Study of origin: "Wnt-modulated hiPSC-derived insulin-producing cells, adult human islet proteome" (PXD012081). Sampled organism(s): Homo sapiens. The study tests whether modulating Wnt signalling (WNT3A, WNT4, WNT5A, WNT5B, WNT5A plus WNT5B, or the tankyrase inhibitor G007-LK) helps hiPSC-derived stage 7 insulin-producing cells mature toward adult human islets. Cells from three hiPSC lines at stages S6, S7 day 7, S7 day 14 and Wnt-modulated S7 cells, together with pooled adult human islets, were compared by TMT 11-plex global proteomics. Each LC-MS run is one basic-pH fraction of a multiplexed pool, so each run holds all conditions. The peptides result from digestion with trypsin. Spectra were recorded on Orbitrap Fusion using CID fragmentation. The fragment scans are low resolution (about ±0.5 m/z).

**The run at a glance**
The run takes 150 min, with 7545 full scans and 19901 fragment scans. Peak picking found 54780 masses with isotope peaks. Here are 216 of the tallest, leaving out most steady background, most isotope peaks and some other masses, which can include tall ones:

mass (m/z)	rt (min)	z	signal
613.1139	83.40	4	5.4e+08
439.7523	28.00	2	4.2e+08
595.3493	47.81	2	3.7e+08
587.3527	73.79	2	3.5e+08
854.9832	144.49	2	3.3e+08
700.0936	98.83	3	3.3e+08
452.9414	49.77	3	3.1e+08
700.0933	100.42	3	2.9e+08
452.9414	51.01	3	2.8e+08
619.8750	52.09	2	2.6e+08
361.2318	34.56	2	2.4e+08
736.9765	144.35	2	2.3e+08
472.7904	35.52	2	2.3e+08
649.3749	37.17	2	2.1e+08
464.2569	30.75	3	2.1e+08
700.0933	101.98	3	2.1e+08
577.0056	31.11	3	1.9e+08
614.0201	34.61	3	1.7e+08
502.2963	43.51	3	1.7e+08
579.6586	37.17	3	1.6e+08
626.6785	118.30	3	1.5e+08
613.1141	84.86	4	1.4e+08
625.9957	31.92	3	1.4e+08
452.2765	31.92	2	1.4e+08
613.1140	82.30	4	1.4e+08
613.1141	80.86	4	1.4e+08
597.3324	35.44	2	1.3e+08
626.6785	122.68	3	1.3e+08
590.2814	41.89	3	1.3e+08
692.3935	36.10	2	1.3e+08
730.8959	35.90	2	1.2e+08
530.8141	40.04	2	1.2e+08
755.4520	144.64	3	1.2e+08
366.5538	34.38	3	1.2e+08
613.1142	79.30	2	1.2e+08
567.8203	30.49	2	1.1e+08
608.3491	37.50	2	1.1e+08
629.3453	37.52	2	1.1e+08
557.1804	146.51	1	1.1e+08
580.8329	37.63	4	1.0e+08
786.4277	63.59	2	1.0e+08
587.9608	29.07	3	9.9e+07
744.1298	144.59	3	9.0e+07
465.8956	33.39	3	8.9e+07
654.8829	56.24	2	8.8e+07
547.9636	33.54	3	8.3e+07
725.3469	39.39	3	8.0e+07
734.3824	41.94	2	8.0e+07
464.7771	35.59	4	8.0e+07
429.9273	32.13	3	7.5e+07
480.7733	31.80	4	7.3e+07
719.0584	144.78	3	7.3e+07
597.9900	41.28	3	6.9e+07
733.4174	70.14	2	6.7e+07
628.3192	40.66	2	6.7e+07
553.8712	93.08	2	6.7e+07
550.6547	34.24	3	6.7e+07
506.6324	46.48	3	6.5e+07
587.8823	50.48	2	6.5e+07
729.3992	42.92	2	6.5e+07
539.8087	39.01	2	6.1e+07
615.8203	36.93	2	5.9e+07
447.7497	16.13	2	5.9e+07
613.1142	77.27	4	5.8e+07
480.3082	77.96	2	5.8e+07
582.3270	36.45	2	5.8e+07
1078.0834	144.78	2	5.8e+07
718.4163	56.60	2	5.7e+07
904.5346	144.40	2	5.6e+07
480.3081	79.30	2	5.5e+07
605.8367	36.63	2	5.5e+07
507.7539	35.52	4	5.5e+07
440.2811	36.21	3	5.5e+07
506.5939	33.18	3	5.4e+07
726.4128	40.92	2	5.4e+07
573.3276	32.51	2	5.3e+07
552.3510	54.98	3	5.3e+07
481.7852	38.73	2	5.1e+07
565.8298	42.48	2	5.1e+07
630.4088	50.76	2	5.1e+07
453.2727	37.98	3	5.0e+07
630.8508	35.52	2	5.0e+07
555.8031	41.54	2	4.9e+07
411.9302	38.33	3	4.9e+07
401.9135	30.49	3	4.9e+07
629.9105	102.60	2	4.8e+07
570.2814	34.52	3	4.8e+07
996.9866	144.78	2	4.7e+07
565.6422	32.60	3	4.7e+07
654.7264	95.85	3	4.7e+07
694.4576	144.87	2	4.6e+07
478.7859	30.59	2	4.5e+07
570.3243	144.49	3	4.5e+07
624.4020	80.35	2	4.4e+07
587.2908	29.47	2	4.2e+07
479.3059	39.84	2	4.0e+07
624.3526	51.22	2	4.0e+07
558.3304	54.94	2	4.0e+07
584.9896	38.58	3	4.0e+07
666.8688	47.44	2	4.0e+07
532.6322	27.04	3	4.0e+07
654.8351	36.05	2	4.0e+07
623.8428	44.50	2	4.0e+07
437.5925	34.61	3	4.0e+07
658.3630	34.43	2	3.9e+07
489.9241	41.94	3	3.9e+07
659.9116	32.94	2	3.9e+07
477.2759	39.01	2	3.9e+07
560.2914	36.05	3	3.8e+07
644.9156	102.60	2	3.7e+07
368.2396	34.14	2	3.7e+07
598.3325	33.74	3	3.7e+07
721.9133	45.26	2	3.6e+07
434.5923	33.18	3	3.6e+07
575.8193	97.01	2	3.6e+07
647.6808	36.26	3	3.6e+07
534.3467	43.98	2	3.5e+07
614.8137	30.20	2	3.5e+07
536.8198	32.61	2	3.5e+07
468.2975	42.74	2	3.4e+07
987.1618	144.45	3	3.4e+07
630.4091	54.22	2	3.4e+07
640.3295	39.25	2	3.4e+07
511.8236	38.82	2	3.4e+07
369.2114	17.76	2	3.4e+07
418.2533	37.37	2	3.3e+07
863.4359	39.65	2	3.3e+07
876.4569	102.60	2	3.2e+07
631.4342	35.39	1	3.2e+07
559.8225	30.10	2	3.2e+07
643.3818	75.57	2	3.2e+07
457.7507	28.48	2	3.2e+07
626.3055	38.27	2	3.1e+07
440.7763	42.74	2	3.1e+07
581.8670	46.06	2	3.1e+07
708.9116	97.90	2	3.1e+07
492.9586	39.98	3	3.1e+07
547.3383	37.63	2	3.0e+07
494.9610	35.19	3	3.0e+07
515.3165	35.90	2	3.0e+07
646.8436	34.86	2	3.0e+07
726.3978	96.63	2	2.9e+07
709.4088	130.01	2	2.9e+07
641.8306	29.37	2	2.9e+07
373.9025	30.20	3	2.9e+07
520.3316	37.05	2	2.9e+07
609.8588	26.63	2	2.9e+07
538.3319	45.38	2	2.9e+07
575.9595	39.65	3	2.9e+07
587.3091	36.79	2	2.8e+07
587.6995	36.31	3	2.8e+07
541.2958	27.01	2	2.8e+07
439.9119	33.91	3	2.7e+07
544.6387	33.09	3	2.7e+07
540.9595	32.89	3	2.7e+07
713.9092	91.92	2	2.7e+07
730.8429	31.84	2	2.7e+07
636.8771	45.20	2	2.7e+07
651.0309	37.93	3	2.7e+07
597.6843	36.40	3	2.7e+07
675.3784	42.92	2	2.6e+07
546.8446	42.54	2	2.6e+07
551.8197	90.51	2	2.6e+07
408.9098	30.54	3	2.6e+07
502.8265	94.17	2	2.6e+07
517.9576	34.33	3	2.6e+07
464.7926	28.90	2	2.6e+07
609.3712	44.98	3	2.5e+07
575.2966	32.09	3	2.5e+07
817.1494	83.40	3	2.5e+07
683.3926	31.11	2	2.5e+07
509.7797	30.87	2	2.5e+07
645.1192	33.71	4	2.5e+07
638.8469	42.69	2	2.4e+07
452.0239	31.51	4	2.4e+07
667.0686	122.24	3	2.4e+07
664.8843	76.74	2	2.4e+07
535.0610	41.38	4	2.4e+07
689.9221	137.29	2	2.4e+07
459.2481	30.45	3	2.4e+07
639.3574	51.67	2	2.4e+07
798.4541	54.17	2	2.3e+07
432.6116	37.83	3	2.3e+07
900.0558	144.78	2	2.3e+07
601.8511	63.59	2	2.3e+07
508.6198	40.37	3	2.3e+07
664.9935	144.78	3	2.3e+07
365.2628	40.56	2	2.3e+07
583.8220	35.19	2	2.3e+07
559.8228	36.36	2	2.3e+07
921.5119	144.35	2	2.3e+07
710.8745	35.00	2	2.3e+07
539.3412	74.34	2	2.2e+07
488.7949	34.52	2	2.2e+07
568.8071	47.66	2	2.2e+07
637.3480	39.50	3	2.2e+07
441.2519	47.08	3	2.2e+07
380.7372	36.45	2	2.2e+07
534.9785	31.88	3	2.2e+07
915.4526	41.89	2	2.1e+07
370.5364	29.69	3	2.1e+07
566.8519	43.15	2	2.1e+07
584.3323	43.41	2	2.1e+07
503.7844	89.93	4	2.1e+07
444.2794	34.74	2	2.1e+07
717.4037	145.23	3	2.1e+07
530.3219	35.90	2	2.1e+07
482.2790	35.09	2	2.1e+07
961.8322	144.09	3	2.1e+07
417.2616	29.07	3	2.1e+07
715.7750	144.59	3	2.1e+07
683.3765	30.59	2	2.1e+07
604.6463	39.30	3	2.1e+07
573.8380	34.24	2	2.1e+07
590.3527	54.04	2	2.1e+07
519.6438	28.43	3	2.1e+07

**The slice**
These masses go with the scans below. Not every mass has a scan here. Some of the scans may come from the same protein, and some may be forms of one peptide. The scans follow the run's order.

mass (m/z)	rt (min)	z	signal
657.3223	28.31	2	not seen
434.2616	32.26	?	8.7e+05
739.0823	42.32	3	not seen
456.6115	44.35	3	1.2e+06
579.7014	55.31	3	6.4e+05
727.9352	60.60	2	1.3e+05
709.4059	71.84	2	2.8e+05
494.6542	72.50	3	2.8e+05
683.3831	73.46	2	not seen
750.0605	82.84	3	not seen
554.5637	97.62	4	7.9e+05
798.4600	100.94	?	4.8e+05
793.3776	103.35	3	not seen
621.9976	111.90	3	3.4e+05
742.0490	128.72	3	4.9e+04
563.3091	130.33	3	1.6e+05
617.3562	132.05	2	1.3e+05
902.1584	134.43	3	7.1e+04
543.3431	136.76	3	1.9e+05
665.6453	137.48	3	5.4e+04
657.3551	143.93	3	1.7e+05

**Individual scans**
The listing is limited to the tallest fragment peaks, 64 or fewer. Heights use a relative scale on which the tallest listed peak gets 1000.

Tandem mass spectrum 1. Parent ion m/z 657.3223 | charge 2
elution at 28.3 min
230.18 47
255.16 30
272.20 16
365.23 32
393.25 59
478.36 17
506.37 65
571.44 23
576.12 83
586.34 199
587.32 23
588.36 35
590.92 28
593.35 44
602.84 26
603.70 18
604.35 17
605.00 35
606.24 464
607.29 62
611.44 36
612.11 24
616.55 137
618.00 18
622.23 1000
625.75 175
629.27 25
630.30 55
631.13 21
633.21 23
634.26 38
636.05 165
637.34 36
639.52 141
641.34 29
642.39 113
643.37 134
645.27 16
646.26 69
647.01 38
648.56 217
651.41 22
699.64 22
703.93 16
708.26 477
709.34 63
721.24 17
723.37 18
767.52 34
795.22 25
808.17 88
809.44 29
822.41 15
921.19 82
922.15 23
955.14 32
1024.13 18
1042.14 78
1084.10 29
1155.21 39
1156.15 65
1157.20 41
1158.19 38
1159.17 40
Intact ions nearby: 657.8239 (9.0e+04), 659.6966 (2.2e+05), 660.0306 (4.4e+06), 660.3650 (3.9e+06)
Peak annotations: y2 (272.20); y5 (606.24); y7 (808.17); y8 (921.19); b1 (393.25); b2 (506.37); b3 (593.35); b4 (708.26); b5 (795.22); y2-NH3 (255.16); a1 (365.23); parent-H2O²⁺ (648.56); y5 isotope (607.29); b4 isotope (709.34); y8 isotope (922.15)
Best candidate: [TMT6plex]-YLSDSC[Carbamidomethyl]SPR
Chance of being right: 0.99

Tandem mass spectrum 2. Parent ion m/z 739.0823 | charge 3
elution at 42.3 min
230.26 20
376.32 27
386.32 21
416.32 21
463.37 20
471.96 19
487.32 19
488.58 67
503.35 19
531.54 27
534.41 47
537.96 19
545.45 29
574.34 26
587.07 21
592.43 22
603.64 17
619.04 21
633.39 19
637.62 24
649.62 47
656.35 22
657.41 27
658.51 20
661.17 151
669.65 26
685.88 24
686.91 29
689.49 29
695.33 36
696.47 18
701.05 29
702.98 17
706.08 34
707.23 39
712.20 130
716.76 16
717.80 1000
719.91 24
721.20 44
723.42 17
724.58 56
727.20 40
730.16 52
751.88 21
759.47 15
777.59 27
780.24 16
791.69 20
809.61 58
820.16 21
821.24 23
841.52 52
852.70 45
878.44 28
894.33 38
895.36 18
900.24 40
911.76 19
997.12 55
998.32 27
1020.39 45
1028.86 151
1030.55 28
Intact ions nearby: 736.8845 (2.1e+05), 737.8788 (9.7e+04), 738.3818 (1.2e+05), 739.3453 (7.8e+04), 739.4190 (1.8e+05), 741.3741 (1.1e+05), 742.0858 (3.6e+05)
Peak annotations: y1 (376.32); y3 (534.41); y4 (649.62); y5 (777.59); y9²⁺ (637.62); b6²⁺ (619.04)
Best candidate: [TMT6plex]-VK[TMT6plex]QQFM[Oxidation]TTQDASK[TMT6plex]
Chance of being right: 0.99

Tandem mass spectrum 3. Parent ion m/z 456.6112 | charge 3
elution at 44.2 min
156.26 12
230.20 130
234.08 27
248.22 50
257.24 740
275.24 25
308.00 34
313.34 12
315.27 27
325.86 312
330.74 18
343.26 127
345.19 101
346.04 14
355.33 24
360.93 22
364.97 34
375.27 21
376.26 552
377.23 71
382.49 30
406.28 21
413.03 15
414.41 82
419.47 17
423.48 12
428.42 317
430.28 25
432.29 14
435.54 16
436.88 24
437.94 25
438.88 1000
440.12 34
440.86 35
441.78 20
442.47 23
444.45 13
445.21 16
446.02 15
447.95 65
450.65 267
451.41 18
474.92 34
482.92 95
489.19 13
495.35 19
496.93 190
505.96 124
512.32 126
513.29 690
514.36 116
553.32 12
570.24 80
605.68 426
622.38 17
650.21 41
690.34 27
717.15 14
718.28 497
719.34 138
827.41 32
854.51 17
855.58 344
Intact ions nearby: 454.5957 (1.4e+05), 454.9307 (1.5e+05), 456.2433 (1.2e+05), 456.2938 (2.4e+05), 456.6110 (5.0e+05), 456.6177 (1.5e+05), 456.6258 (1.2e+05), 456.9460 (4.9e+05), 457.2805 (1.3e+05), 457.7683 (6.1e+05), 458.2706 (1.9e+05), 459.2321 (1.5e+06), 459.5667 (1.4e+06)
Peak annotations: y1 (376.26); y2 (513.29); y2²⁺ (257.24); y3 (650.21); y3²⁺ (325.86); y4²⁺ (382.49); y6²⁺ (512.32); b1 (345.19); b4 (718.28); b5 (855.58); b5²⁺ (428.42); b6²⁺ (496.93); a2 (430.28); parent-H2O³⁺ (450.65); y1 isotope (377.23); y2 isotope (514.36); b4 isotope (719.34)
Best candidate: [TMT6plex]-DLFLHHK[TMT6plex]
Chance of being right: 0.95

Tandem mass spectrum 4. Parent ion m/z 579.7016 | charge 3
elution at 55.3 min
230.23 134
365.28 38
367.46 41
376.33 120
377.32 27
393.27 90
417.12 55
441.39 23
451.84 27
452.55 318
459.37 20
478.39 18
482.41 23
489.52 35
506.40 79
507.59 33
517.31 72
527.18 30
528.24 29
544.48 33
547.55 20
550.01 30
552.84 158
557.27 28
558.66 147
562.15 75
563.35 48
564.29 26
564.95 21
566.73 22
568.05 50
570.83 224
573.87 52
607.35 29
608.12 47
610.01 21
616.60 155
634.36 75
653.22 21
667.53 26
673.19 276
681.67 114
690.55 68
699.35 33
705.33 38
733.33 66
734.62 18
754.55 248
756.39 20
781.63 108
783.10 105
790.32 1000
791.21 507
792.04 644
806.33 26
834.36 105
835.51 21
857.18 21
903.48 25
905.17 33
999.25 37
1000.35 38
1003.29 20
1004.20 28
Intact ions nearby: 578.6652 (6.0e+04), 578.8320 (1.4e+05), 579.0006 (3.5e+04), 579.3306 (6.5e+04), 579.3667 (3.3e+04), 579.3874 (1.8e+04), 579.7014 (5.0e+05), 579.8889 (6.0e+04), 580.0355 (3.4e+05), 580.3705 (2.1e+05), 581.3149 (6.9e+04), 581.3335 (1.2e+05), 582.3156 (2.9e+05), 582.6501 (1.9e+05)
Peak annotations: y1 (376.33); y4²⁺ (452.55); y6²⁺ (552.84); y7²⁺ (616.60); y8²⁺ (673.19); b1 (393.27); b2 (506.40); b3 (634.36); b4 (705.33); b5 (834.36); b8²⁺ (681.67); a1 (365.28); a2 (478.39); y1 isotope (377.32); b2 isotope (507.59); b5 isotope (835.51)
Best candidate: [TMT6plex]-YLQAEAVK[TMT6plex]K[TMT6plex]
Chance of being right: 0.99

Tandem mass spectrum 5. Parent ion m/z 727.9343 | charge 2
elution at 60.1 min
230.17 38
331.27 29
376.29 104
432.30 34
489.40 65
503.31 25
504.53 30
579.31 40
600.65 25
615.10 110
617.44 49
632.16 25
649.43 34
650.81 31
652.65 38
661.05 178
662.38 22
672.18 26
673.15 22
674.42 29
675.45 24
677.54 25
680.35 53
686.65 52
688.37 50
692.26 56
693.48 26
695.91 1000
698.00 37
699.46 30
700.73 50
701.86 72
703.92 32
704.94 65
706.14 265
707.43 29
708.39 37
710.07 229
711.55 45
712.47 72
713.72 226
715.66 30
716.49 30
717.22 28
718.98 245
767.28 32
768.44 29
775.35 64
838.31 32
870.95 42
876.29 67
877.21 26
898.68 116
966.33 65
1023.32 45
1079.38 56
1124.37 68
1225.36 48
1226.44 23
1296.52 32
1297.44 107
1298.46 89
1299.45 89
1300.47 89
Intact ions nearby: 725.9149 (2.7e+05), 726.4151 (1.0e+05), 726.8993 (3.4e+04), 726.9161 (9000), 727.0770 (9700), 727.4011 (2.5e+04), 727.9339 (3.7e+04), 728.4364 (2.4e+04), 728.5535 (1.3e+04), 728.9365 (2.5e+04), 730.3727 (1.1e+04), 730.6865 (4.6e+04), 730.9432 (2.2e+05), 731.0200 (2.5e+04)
Peak annotations: y1 (376.29); y2 (489.40); y3 (617.44); y4 (688.37); y5 (775.35); y6 (876.29); y7 (1023.32); y8 (1124.37); b1 (331.27); b2 (432.30); b3 (579.31); b4 (680.35); b5 (767.28); b6 (838.31); b7 (966.33); b8 (1079.38); b4-H2O (662.38); parent-H2O²⁺ (718.98); y6 isotope (877.21)
Best candidate: [TMT6plex]-TTFTSAQLK[TMT6plex]
Chance of being right: 0.99

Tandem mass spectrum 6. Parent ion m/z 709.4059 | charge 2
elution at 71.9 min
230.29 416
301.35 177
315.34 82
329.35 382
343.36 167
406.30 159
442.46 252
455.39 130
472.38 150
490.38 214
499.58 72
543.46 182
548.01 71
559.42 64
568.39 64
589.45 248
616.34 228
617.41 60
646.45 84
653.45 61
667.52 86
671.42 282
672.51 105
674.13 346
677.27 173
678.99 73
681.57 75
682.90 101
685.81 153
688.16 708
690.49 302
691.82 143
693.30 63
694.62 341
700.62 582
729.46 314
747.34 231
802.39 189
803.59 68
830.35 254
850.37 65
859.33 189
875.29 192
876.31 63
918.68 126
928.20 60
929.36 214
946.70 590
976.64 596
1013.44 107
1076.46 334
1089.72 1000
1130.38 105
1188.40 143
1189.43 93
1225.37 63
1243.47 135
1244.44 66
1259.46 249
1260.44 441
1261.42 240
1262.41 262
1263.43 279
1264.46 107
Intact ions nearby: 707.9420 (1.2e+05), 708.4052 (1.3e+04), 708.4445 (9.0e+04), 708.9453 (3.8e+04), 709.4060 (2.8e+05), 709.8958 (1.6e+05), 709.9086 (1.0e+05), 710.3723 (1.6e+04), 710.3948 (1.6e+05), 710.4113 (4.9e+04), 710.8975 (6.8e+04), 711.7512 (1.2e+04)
Peak annotations: y4 (472.38); y5 (559.42); y6 (616.34); y7 (747.34); y9 (976.64); y10 (1089.72); b1 (329.35); b2 (442.46); b3 (543.46); b4 (671.42); b5 (802.39); b7 (946.70); y4-NH3 (455.39); b4-H2O (653.45); a1 (301.35); a7 (918.68); parent-H2O²⁺ (700.62); y6 isotope (617.41); b4 isotope (672.51); b5 isotope (803.59)
Best candidate: [TMT6plex]-VLTQMGSPSIR
Chance of being right: 0.99

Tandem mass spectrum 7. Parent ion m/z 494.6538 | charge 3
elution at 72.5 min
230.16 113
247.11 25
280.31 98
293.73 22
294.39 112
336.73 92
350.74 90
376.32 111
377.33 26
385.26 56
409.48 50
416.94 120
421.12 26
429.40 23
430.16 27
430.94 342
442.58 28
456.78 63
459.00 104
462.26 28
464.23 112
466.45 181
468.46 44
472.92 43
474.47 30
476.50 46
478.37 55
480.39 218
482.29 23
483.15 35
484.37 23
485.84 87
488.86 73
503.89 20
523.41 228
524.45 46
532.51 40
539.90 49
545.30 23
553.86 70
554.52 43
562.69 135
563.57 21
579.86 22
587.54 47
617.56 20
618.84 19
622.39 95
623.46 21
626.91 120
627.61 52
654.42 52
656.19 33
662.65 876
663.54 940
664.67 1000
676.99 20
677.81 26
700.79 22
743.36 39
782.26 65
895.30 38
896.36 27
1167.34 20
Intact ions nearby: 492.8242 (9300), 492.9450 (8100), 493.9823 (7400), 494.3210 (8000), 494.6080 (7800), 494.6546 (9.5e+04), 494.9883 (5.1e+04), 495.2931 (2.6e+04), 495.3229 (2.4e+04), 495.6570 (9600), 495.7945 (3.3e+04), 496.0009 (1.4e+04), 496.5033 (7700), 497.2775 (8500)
Peak annotations: nothing assigned
Best candidate: unknown

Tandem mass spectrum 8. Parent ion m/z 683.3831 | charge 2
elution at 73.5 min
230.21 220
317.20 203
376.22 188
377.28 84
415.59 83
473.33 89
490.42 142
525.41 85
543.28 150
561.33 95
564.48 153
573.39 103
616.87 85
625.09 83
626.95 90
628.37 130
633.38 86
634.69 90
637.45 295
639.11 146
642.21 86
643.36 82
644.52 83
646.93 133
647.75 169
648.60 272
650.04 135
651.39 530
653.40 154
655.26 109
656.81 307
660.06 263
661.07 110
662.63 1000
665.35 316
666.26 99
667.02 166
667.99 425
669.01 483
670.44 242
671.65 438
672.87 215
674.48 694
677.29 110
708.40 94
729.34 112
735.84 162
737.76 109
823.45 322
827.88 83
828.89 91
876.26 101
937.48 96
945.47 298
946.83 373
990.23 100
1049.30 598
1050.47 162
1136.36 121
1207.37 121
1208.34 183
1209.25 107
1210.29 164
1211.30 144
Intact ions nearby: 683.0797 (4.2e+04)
Peak annotations: y1 (376.22); y2 (490.42); y3 (637.45); y4 (823.45); b1 (317.20); b3 (543.28); b4 (729.34); y2-NH3 (473.33); y6²⁺ or b3-H2O (525.41); parent-H2O²⁺ (674.48)
Best candidate: [TMT6plex]-SPEWFNK[TMT6plex]
Chance of being right: 0.95

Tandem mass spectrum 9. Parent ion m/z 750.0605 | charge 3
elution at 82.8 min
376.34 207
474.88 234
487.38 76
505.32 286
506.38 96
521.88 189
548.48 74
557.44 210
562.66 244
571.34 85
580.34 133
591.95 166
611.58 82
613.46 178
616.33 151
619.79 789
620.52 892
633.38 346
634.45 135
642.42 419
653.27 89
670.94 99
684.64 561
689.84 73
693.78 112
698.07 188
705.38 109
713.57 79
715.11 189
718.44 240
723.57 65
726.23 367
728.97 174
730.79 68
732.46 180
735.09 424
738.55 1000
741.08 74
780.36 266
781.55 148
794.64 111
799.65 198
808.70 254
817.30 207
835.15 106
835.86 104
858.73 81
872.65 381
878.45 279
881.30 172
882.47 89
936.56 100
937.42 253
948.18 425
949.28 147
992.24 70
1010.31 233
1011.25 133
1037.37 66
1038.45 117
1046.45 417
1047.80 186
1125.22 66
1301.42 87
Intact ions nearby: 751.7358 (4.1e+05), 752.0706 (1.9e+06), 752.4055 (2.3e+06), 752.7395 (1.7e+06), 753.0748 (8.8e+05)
Peak annotations: y1 (376.34); y2 (505.32); y3 (633.38); y4 (780.36); y5 (881.30); y6 (1010.31); b7²⁺ (562.66); b8²⁺ (619.79); b9²⁺ (684.64); b10²⁺ (735.09); b11²⁺ (808.70); b12²⁺ (872.65); b13²⁺ (937.42); y2-H2O (487.38); y3-NH3 (616.33); y2 isotope (506.38); y3 isotope (634.45); y4 isotope (781.55); y6 isotope (1011.25)
Best candidate: [TMT6plex]-VRYEAFQDETFQEK[TMT6plex]
Chance of being right: 0.99

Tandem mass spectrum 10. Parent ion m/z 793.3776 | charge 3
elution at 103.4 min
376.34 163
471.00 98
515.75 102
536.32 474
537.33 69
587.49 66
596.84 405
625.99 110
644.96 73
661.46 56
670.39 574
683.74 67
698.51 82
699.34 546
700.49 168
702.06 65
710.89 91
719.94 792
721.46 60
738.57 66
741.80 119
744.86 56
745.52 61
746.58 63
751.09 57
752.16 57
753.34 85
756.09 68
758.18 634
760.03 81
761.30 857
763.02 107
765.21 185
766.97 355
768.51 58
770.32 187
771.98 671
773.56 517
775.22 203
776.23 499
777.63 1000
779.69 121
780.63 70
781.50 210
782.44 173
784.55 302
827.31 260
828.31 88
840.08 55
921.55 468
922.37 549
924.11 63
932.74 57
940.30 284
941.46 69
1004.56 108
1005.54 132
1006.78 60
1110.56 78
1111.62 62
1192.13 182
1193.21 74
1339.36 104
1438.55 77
Peak annotations: y1 (376.34); y2 (536.32); y3 (699.34); y4 (827.31); y5 (940.30); y5²⁺ (471.00); b9²⁺ (596.84); b10 (1339.36); b10²⁺ (670.39); b11 (1438.55); b11²⁺ (719.94); b12²⁺ (776.23); b14²⁺ (921.55); b11-H2O²⁺ (710.89); y2 isotope (537.33); y3 isotope (700.49); y4 isotope (828.31); y5 isotope (941.46)
Best candidate: [TMT6plex]-QNN[Deamidated]DSDC[Carbamidomethyl]GAFVLQYC[Carbamidomethyl]K[TMT6plex]
Chance of being right: 0.45
Also possible: [TMT6plex]-QN[Deamidated]NDSDC[Carbamidomethyl]GAFVLQYC[Carbamidomethyl]K[TMT6plex], 0.40; [TMT6plex]-Q[Deamidated]NNDSDC[Carbamidomethyl]GAFVLQYC[Carbamidomethyl]K[TMT6plex], 0.10

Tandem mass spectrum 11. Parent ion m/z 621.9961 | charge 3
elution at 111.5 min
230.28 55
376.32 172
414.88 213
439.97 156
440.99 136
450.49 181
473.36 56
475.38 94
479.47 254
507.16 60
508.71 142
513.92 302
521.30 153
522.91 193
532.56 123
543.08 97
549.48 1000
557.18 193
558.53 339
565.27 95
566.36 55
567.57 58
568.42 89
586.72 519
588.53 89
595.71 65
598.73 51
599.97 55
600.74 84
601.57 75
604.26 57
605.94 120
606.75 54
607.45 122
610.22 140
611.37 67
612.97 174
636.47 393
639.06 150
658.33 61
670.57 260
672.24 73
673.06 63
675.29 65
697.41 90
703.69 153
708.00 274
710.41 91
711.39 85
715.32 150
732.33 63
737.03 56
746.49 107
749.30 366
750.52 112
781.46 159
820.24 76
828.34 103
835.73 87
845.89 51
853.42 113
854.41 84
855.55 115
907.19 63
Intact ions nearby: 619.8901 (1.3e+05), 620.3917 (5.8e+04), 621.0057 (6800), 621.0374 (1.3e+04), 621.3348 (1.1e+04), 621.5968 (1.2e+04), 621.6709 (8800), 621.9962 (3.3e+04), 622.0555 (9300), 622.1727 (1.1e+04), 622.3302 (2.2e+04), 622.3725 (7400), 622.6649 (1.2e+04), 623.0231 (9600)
Peak annotations: y4 (521.30); y5 (636.47); y6 (749.30); y13²⁺ (703.69); b4 (658.33); b5 (715.32); b6 (828.34); b7²⁺ (479.47); b8²⁺ (522.91); b9²⁺ (558.53); b12²⁺ (708.00); b13²⁺ (781.46); y6-NH3 (732.33); b5-H2O (697.41); b8-H2O²⁺ (513.92); b9-H2O²⁺ (549.48); b10-H2O²⁺ (605.94)
Best candidate: [TMT6plex]-QTQAGLESAIDAFQR
Chance of being right: 0.99

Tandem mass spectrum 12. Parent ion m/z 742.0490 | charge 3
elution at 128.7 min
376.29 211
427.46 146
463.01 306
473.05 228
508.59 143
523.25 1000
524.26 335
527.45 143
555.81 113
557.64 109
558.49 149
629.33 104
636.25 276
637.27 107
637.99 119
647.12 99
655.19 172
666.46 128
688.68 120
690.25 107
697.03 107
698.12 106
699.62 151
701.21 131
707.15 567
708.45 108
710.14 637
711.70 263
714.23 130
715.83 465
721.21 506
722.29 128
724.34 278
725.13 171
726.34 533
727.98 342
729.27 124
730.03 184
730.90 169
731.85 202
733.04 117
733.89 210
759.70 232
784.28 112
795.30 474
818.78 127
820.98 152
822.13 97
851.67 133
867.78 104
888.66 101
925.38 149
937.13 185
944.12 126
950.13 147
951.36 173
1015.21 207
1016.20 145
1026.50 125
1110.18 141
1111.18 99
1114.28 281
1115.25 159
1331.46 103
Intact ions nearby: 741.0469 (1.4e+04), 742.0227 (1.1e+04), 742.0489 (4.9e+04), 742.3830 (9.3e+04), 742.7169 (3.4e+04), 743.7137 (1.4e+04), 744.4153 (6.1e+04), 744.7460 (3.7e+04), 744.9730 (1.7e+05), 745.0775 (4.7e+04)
Peak annotations: y4 (523.25); y5 (636.25); y6 (707.15); y8 (950.13); y9 (1110.18); y9²⁺ (555.81); y12²⁺ (721.21); b4 (655.19); b5 (784.28); b6 (944.12); b7 (1015.21); b8 (1114.28); b8²⁺ (557.64); b10 (1331.46); b10²⁺ (666.46); b12²⁺ (795.30); y6-NH3 (690.25); y4 isotope (524.26); y5 isotope (637.27); b7 isotope (1016.20); y9 isotope (1111.18); b8 isotope (1115.25)
Best candidate: [TMT6plex]-LLAQEC[Carbamidomethyl]AVC[Carbamidomethyl]GWALPHNR
Chance of being right: 0.99

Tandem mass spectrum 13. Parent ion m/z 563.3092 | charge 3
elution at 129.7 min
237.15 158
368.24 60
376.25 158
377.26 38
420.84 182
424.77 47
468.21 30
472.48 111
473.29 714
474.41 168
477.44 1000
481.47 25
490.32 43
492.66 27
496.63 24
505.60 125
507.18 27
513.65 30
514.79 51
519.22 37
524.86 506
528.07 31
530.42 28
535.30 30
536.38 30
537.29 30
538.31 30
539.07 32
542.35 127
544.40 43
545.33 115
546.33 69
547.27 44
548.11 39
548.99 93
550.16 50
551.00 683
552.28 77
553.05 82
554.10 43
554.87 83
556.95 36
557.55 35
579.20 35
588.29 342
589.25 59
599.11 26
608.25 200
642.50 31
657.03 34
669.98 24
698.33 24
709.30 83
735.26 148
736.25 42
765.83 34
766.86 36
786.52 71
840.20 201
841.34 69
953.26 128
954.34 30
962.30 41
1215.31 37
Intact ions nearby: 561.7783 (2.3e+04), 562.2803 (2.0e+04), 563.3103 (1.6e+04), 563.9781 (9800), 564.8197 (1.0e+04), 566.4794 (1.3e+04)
Peak annotations: y1 (376.25); y2 (473.29); y2²⁺ (237.15); y3 (588.29); y4 (735.26); y5²⁺ (424.77); y6²⁺ (490.32); b5 (709.30); b6 (840.20); b6²⁺ (420.84); b7 (953.26); b7²⁺ (477.44); b8²⁺ (551.00); b9²⁺ (608.25); y1 isotope (377.26); y2 isotope (474.41); y3 isotope (589.25); y4 isotope (736.25); b6 isotope (841.34); b7 isotope (954.34)
Best candidate: [TMT6plex]-SAASYMLFDPK[TMT6plex]
Chance of being right: 0.99

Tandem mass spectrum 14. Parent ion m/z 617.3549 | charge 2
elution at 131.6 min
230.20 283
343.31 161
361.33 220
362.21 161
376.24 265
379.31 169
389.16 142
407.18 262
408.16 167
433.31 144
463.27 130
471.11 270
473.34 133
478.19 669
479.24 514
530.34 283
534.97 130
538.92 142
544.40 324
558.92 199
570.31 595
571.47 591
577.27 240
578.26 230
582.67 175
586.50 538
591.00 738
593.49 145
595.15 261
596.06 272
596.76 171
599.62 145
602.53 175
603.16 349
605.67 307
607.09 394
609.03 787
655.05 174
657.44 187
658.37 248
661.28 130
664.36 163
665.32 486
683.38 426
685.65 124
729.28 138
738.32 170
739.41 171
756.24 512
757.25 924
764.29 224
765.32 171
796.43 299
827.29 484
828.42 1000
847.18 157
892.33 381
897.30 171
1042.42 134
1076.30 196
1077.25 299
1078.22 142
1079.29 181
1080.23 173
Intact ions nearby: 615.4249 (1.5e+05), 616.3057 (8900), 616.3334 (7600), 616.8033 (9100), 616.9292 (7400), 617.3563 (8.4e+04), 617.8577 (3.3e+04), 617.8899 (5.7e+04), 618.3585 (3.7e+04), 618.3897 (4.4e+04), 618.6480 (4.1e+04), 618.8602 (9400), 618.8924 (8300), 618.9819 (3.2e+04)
Peak annotations: nothing assigned
Best candidate: unidentified

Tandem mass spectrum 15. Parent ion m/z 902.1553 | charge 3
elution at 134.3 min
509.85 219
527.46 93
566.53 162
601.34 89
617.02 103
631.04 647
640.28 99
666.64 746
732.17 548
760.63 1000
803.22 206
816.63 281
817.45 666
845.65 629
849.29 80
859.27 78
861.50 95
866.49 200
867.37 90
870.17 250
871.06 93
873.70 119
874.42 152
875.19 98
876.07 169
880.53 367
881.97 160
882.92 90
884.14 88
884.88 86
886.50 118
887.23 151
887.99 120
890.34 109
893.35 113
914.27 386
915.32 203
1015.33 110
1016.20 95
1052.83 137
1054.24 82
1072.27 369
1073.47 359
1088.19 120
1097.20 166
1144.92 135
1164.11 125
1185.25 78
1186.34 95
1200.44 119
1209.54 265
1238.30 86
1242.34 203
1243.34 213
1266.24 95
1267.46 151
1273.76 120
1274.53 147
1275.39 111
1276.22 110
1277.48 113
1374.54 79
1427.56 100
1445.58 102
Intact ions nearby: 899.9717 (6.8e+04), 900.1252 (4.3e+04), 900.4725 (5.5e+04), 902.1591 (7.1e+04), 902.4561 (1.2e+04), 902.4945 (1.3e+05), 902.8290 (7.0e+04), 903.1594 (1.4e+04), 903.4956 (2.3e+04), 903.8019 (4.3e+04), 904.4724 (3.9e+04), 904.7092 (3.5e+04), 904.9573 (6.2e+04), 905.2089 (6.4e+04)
Peak annotations: y5 (601.34); y8 (914.27); y9 (1015.33); y10 (1072.27); y12 (1242.34); b5²⁺ (509.85); b7²⁺ (631.04); b8²⁺ (666.64); b9²⁺ (732.17); b10²⁺ (760.63); b11²⁺ (816.63); b12²⁺ (845.65); b16²⁺ (1052.83); b17²⁺ (1088.19); b18²⁺ (1144.92); b9-NH3 (1445.58); y8 isotope (915.32)
Best candidate: [TMT6plex]-SSQK[TMT6plex]ELEAMGLGTPSEAIEIR
Chance of being right: 0.99

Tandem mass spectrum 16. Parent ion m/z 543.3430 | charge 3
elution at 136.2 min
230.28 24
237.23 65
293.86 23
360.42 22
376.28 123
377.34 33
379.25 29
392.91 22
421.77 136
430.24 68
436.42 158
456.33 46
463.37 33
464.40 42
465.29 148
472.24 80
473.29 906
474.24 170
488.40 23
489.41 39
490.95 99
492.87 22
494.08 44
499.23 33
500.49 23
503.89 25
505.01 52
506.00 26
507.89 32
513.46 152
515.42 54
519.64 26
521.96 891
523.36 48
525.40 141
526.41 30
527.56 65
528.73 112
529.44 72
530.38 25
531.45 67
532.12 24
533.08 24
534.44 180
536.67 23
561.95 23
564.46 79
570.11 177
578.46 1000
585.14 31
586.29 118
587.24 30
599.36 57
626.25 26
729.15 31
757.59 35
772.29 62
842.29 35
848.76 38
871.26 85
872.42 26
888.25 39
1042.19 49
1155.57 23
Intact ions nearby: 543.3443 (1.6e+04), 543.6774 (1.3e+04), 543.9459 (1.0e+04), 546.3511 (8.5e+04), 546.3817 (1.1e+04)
Peak annotations: y1 (376.28); y2 (473.29); b3 (529.44); b9²⁺ (528.73); b10 (1155.57); b10²⁺ (578.46); y2-NH3 (456.33); y1 isotope (377.34); y2 isotope (474.24); b3 isotope (530.38)
Best candidate: [TMT6plex]-SVINASAAIVPK[TMT6plex]
Chance of being right: 0.40
Also possible: [TMT6plex]-SVINASAAVIPK[TMT6plex], 0.05

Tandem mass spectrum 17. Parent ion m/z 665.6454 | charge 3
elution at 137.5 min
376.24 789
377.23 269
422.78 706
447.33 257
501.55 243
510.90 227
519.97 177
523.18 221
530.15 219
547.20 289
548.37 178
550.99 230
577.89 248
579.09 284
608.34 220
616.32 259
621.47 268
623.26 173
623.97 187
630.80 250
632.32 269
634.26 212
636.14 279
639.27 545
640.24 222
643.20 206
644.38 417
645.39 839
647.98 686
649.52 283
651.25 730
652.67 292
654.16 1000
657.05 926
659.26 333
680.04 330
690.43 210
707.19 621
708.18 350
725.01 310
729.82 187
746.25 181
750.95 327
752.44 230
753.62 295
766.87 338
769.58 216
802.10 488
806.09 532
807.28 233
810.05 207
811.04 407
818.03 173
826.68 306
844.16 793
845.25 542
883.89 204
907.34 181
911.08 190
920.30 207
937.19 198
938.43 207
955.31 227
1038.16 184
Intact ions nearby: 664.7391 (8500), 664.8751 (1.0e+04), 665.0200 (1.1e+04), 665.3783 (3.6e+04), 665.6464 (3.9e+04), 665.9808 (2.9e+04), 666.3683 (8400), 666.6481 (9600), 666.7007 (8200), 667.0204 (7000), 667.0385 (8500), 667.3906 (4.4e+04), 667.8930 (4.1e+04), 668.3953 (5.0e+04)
Peak annotations: y4 (547.20); y5 (707.19); y6 (844.16); y6²⁺ (422.78); y12²⁺ (826.68); b3 (659.26); b9²⁺ (725.01); b10²⁺ (818.03); b12²⁺ (911.08); b5-NH3 (920.30); y5 isotope (708.18); y6 isotope (845.25)
Best candidate: [TMT6plex]-NWEFMTIHC[Carbamidomethyl]WGER
Chance of being right: 0.99

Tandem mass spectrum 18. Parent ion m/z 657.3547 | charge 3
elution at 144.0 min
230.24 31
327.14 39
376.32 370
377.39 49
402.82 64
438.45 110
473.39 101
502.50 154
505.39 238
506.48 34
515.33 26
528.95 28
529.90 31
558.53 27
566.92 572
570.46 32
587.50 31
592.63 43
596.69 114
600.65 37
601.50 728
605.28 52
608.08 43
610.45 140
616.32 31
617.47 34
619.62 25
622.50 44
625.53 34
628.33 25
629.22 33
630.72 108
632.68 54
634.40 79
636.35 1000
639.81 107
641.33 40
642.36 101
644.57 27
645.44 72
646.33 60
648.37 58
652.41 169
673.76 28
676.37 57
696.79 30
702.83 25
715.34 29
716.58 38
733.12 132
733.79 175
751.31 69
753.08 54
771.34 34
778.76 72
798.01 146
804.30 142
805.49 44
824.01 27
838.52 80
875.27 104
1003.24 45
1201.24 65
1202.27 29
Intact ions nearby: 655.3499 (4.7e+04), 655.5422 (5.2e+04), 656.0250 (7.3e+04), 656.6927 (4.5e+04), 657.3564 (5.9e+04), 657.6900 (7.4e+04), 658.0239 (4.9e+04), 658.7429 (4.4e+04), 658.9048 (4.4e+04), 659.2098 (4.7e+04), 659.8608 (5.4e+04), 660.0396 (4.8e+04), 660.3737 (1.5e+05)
Peak annotations: y1 (376.32); y2 (505.39); y3 (652.41); y5 (838.52); b3 (605.28); b4 (676.37); b5 (804.30); b6 (875.27); b6²⁺ (438.45); b7²⁺ (502.50); b8²⁺ (566.92); b9²⁺ (610.45); b11²⁺ (733.79); b12²⁺ (798.01); y3-H2O (634.40); b9-H2O²⁺ (601.50); y1 isotope (377.39); y2 isotope (506.48)
Best candidate: [TMT6plex]-MMLAQAQESVFEK[TMT6plex]
Chance of being right: 0.99

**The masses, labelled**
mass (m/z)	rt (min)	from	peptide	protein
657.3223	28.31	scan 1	[TMT6plex]-YLSDSC[Carbamidomethyl]SPR	COG7
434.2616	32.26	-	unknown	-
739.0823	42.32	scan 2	[TMT6plex]-VK[TMT6plex]QQFM[Oxidation]TTQDASK[TMT6plex]	SCGN
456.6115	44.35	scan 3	[TMT6plex]-DLFLHHK[TMT6plex]	SCGN
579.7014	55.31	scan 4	[TMT6plex]-YLQAEAVK[TMT6plex]K[TMT6plex]	SENP3
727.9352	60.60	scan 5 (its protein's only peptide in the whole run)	[TMT6plex]-TTFTSAQLK[TMT6plex]	PHOX2A (or a close relative) (rests on one peptide)
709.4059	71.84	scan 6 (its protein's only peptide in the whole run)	[TMT6plex]-VLTQMGSPSIR	SMAD3 (rests on one peptide)
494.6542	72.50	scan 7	unknown	-
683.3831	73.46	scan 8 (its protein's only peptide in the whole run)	[TMT6plex]-SPEWFNK[TMT6plex]	TMEM242 (rests on one peptide)
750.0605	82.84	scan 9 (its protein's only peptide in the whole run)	[TMT6plex]-VRYEAFQDETFQEK[TMT6plex]	HEPH (rests on one peptide)
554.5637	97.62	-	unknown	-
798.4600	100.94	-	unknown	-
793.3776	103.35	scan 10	[TMT6plex]-QNN[Deamidated]DSDC[Carbamidomethyl]GAFVLQYC[Carbamidomethyl]K[TMT6plex] (site uncertain)	SENP3
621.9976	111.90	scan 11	[TMT6plex]-QTQAGLESAIDAFQR	RHPN2
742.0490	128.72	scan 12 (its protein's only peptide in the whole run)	[TMT6plex]-LLAQEC[Carbamidomethyl]AVC[Carbamidomethyl]GWALPHNR	RNF31 (rests on one peptide)
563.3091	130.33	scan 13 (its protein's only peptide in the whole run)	[TMT6plex]-SAASYMLFDPK[TMT6plex]	P3H4 (rests on one peptide)
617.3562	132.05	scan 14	unknown	-
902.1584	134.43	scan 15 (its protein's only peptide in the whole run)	[TMT6plex]-SSQK[TMT6plex]ELEAMGLGTPSEAIEIR	TACC2 (rests on one peptide)
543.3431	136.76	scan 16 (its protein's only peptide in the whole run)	[TMT6plex]-SVINASAAIVPK[TMT6plex] (only a guess)	CYP4F3, if the peptide is right (rests on one peptide)
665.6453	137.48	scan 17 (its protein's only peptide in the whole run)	[TMT6plex]-NWEFMTIHC[Carbamidomethyl]WGER	PCSK5 (rests on one peptide)
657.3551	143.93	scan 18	[TMT6plex]-MMLAQAQESVFEK[TMT6plex]	RHPN2

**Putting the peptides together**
- Scans 2 and 3: 2 peptides of Secretagogin (SCGN, O76038). These scans cover residues 62-74 and 136-142 of its 276 residues.
- Scans 4 and 10: 2 peptides of Sentrin-specific protease 3 (SENP3, Q9H4L4). These scans cover residues 498-506 and 526-541 of its 574 residues.
- Scans 11 and 18: 2 peptides of Rhophilin-2 (RHPN2, Q8IUC4). These scans cover residues 237-251 and 282-294 of its 686 residues.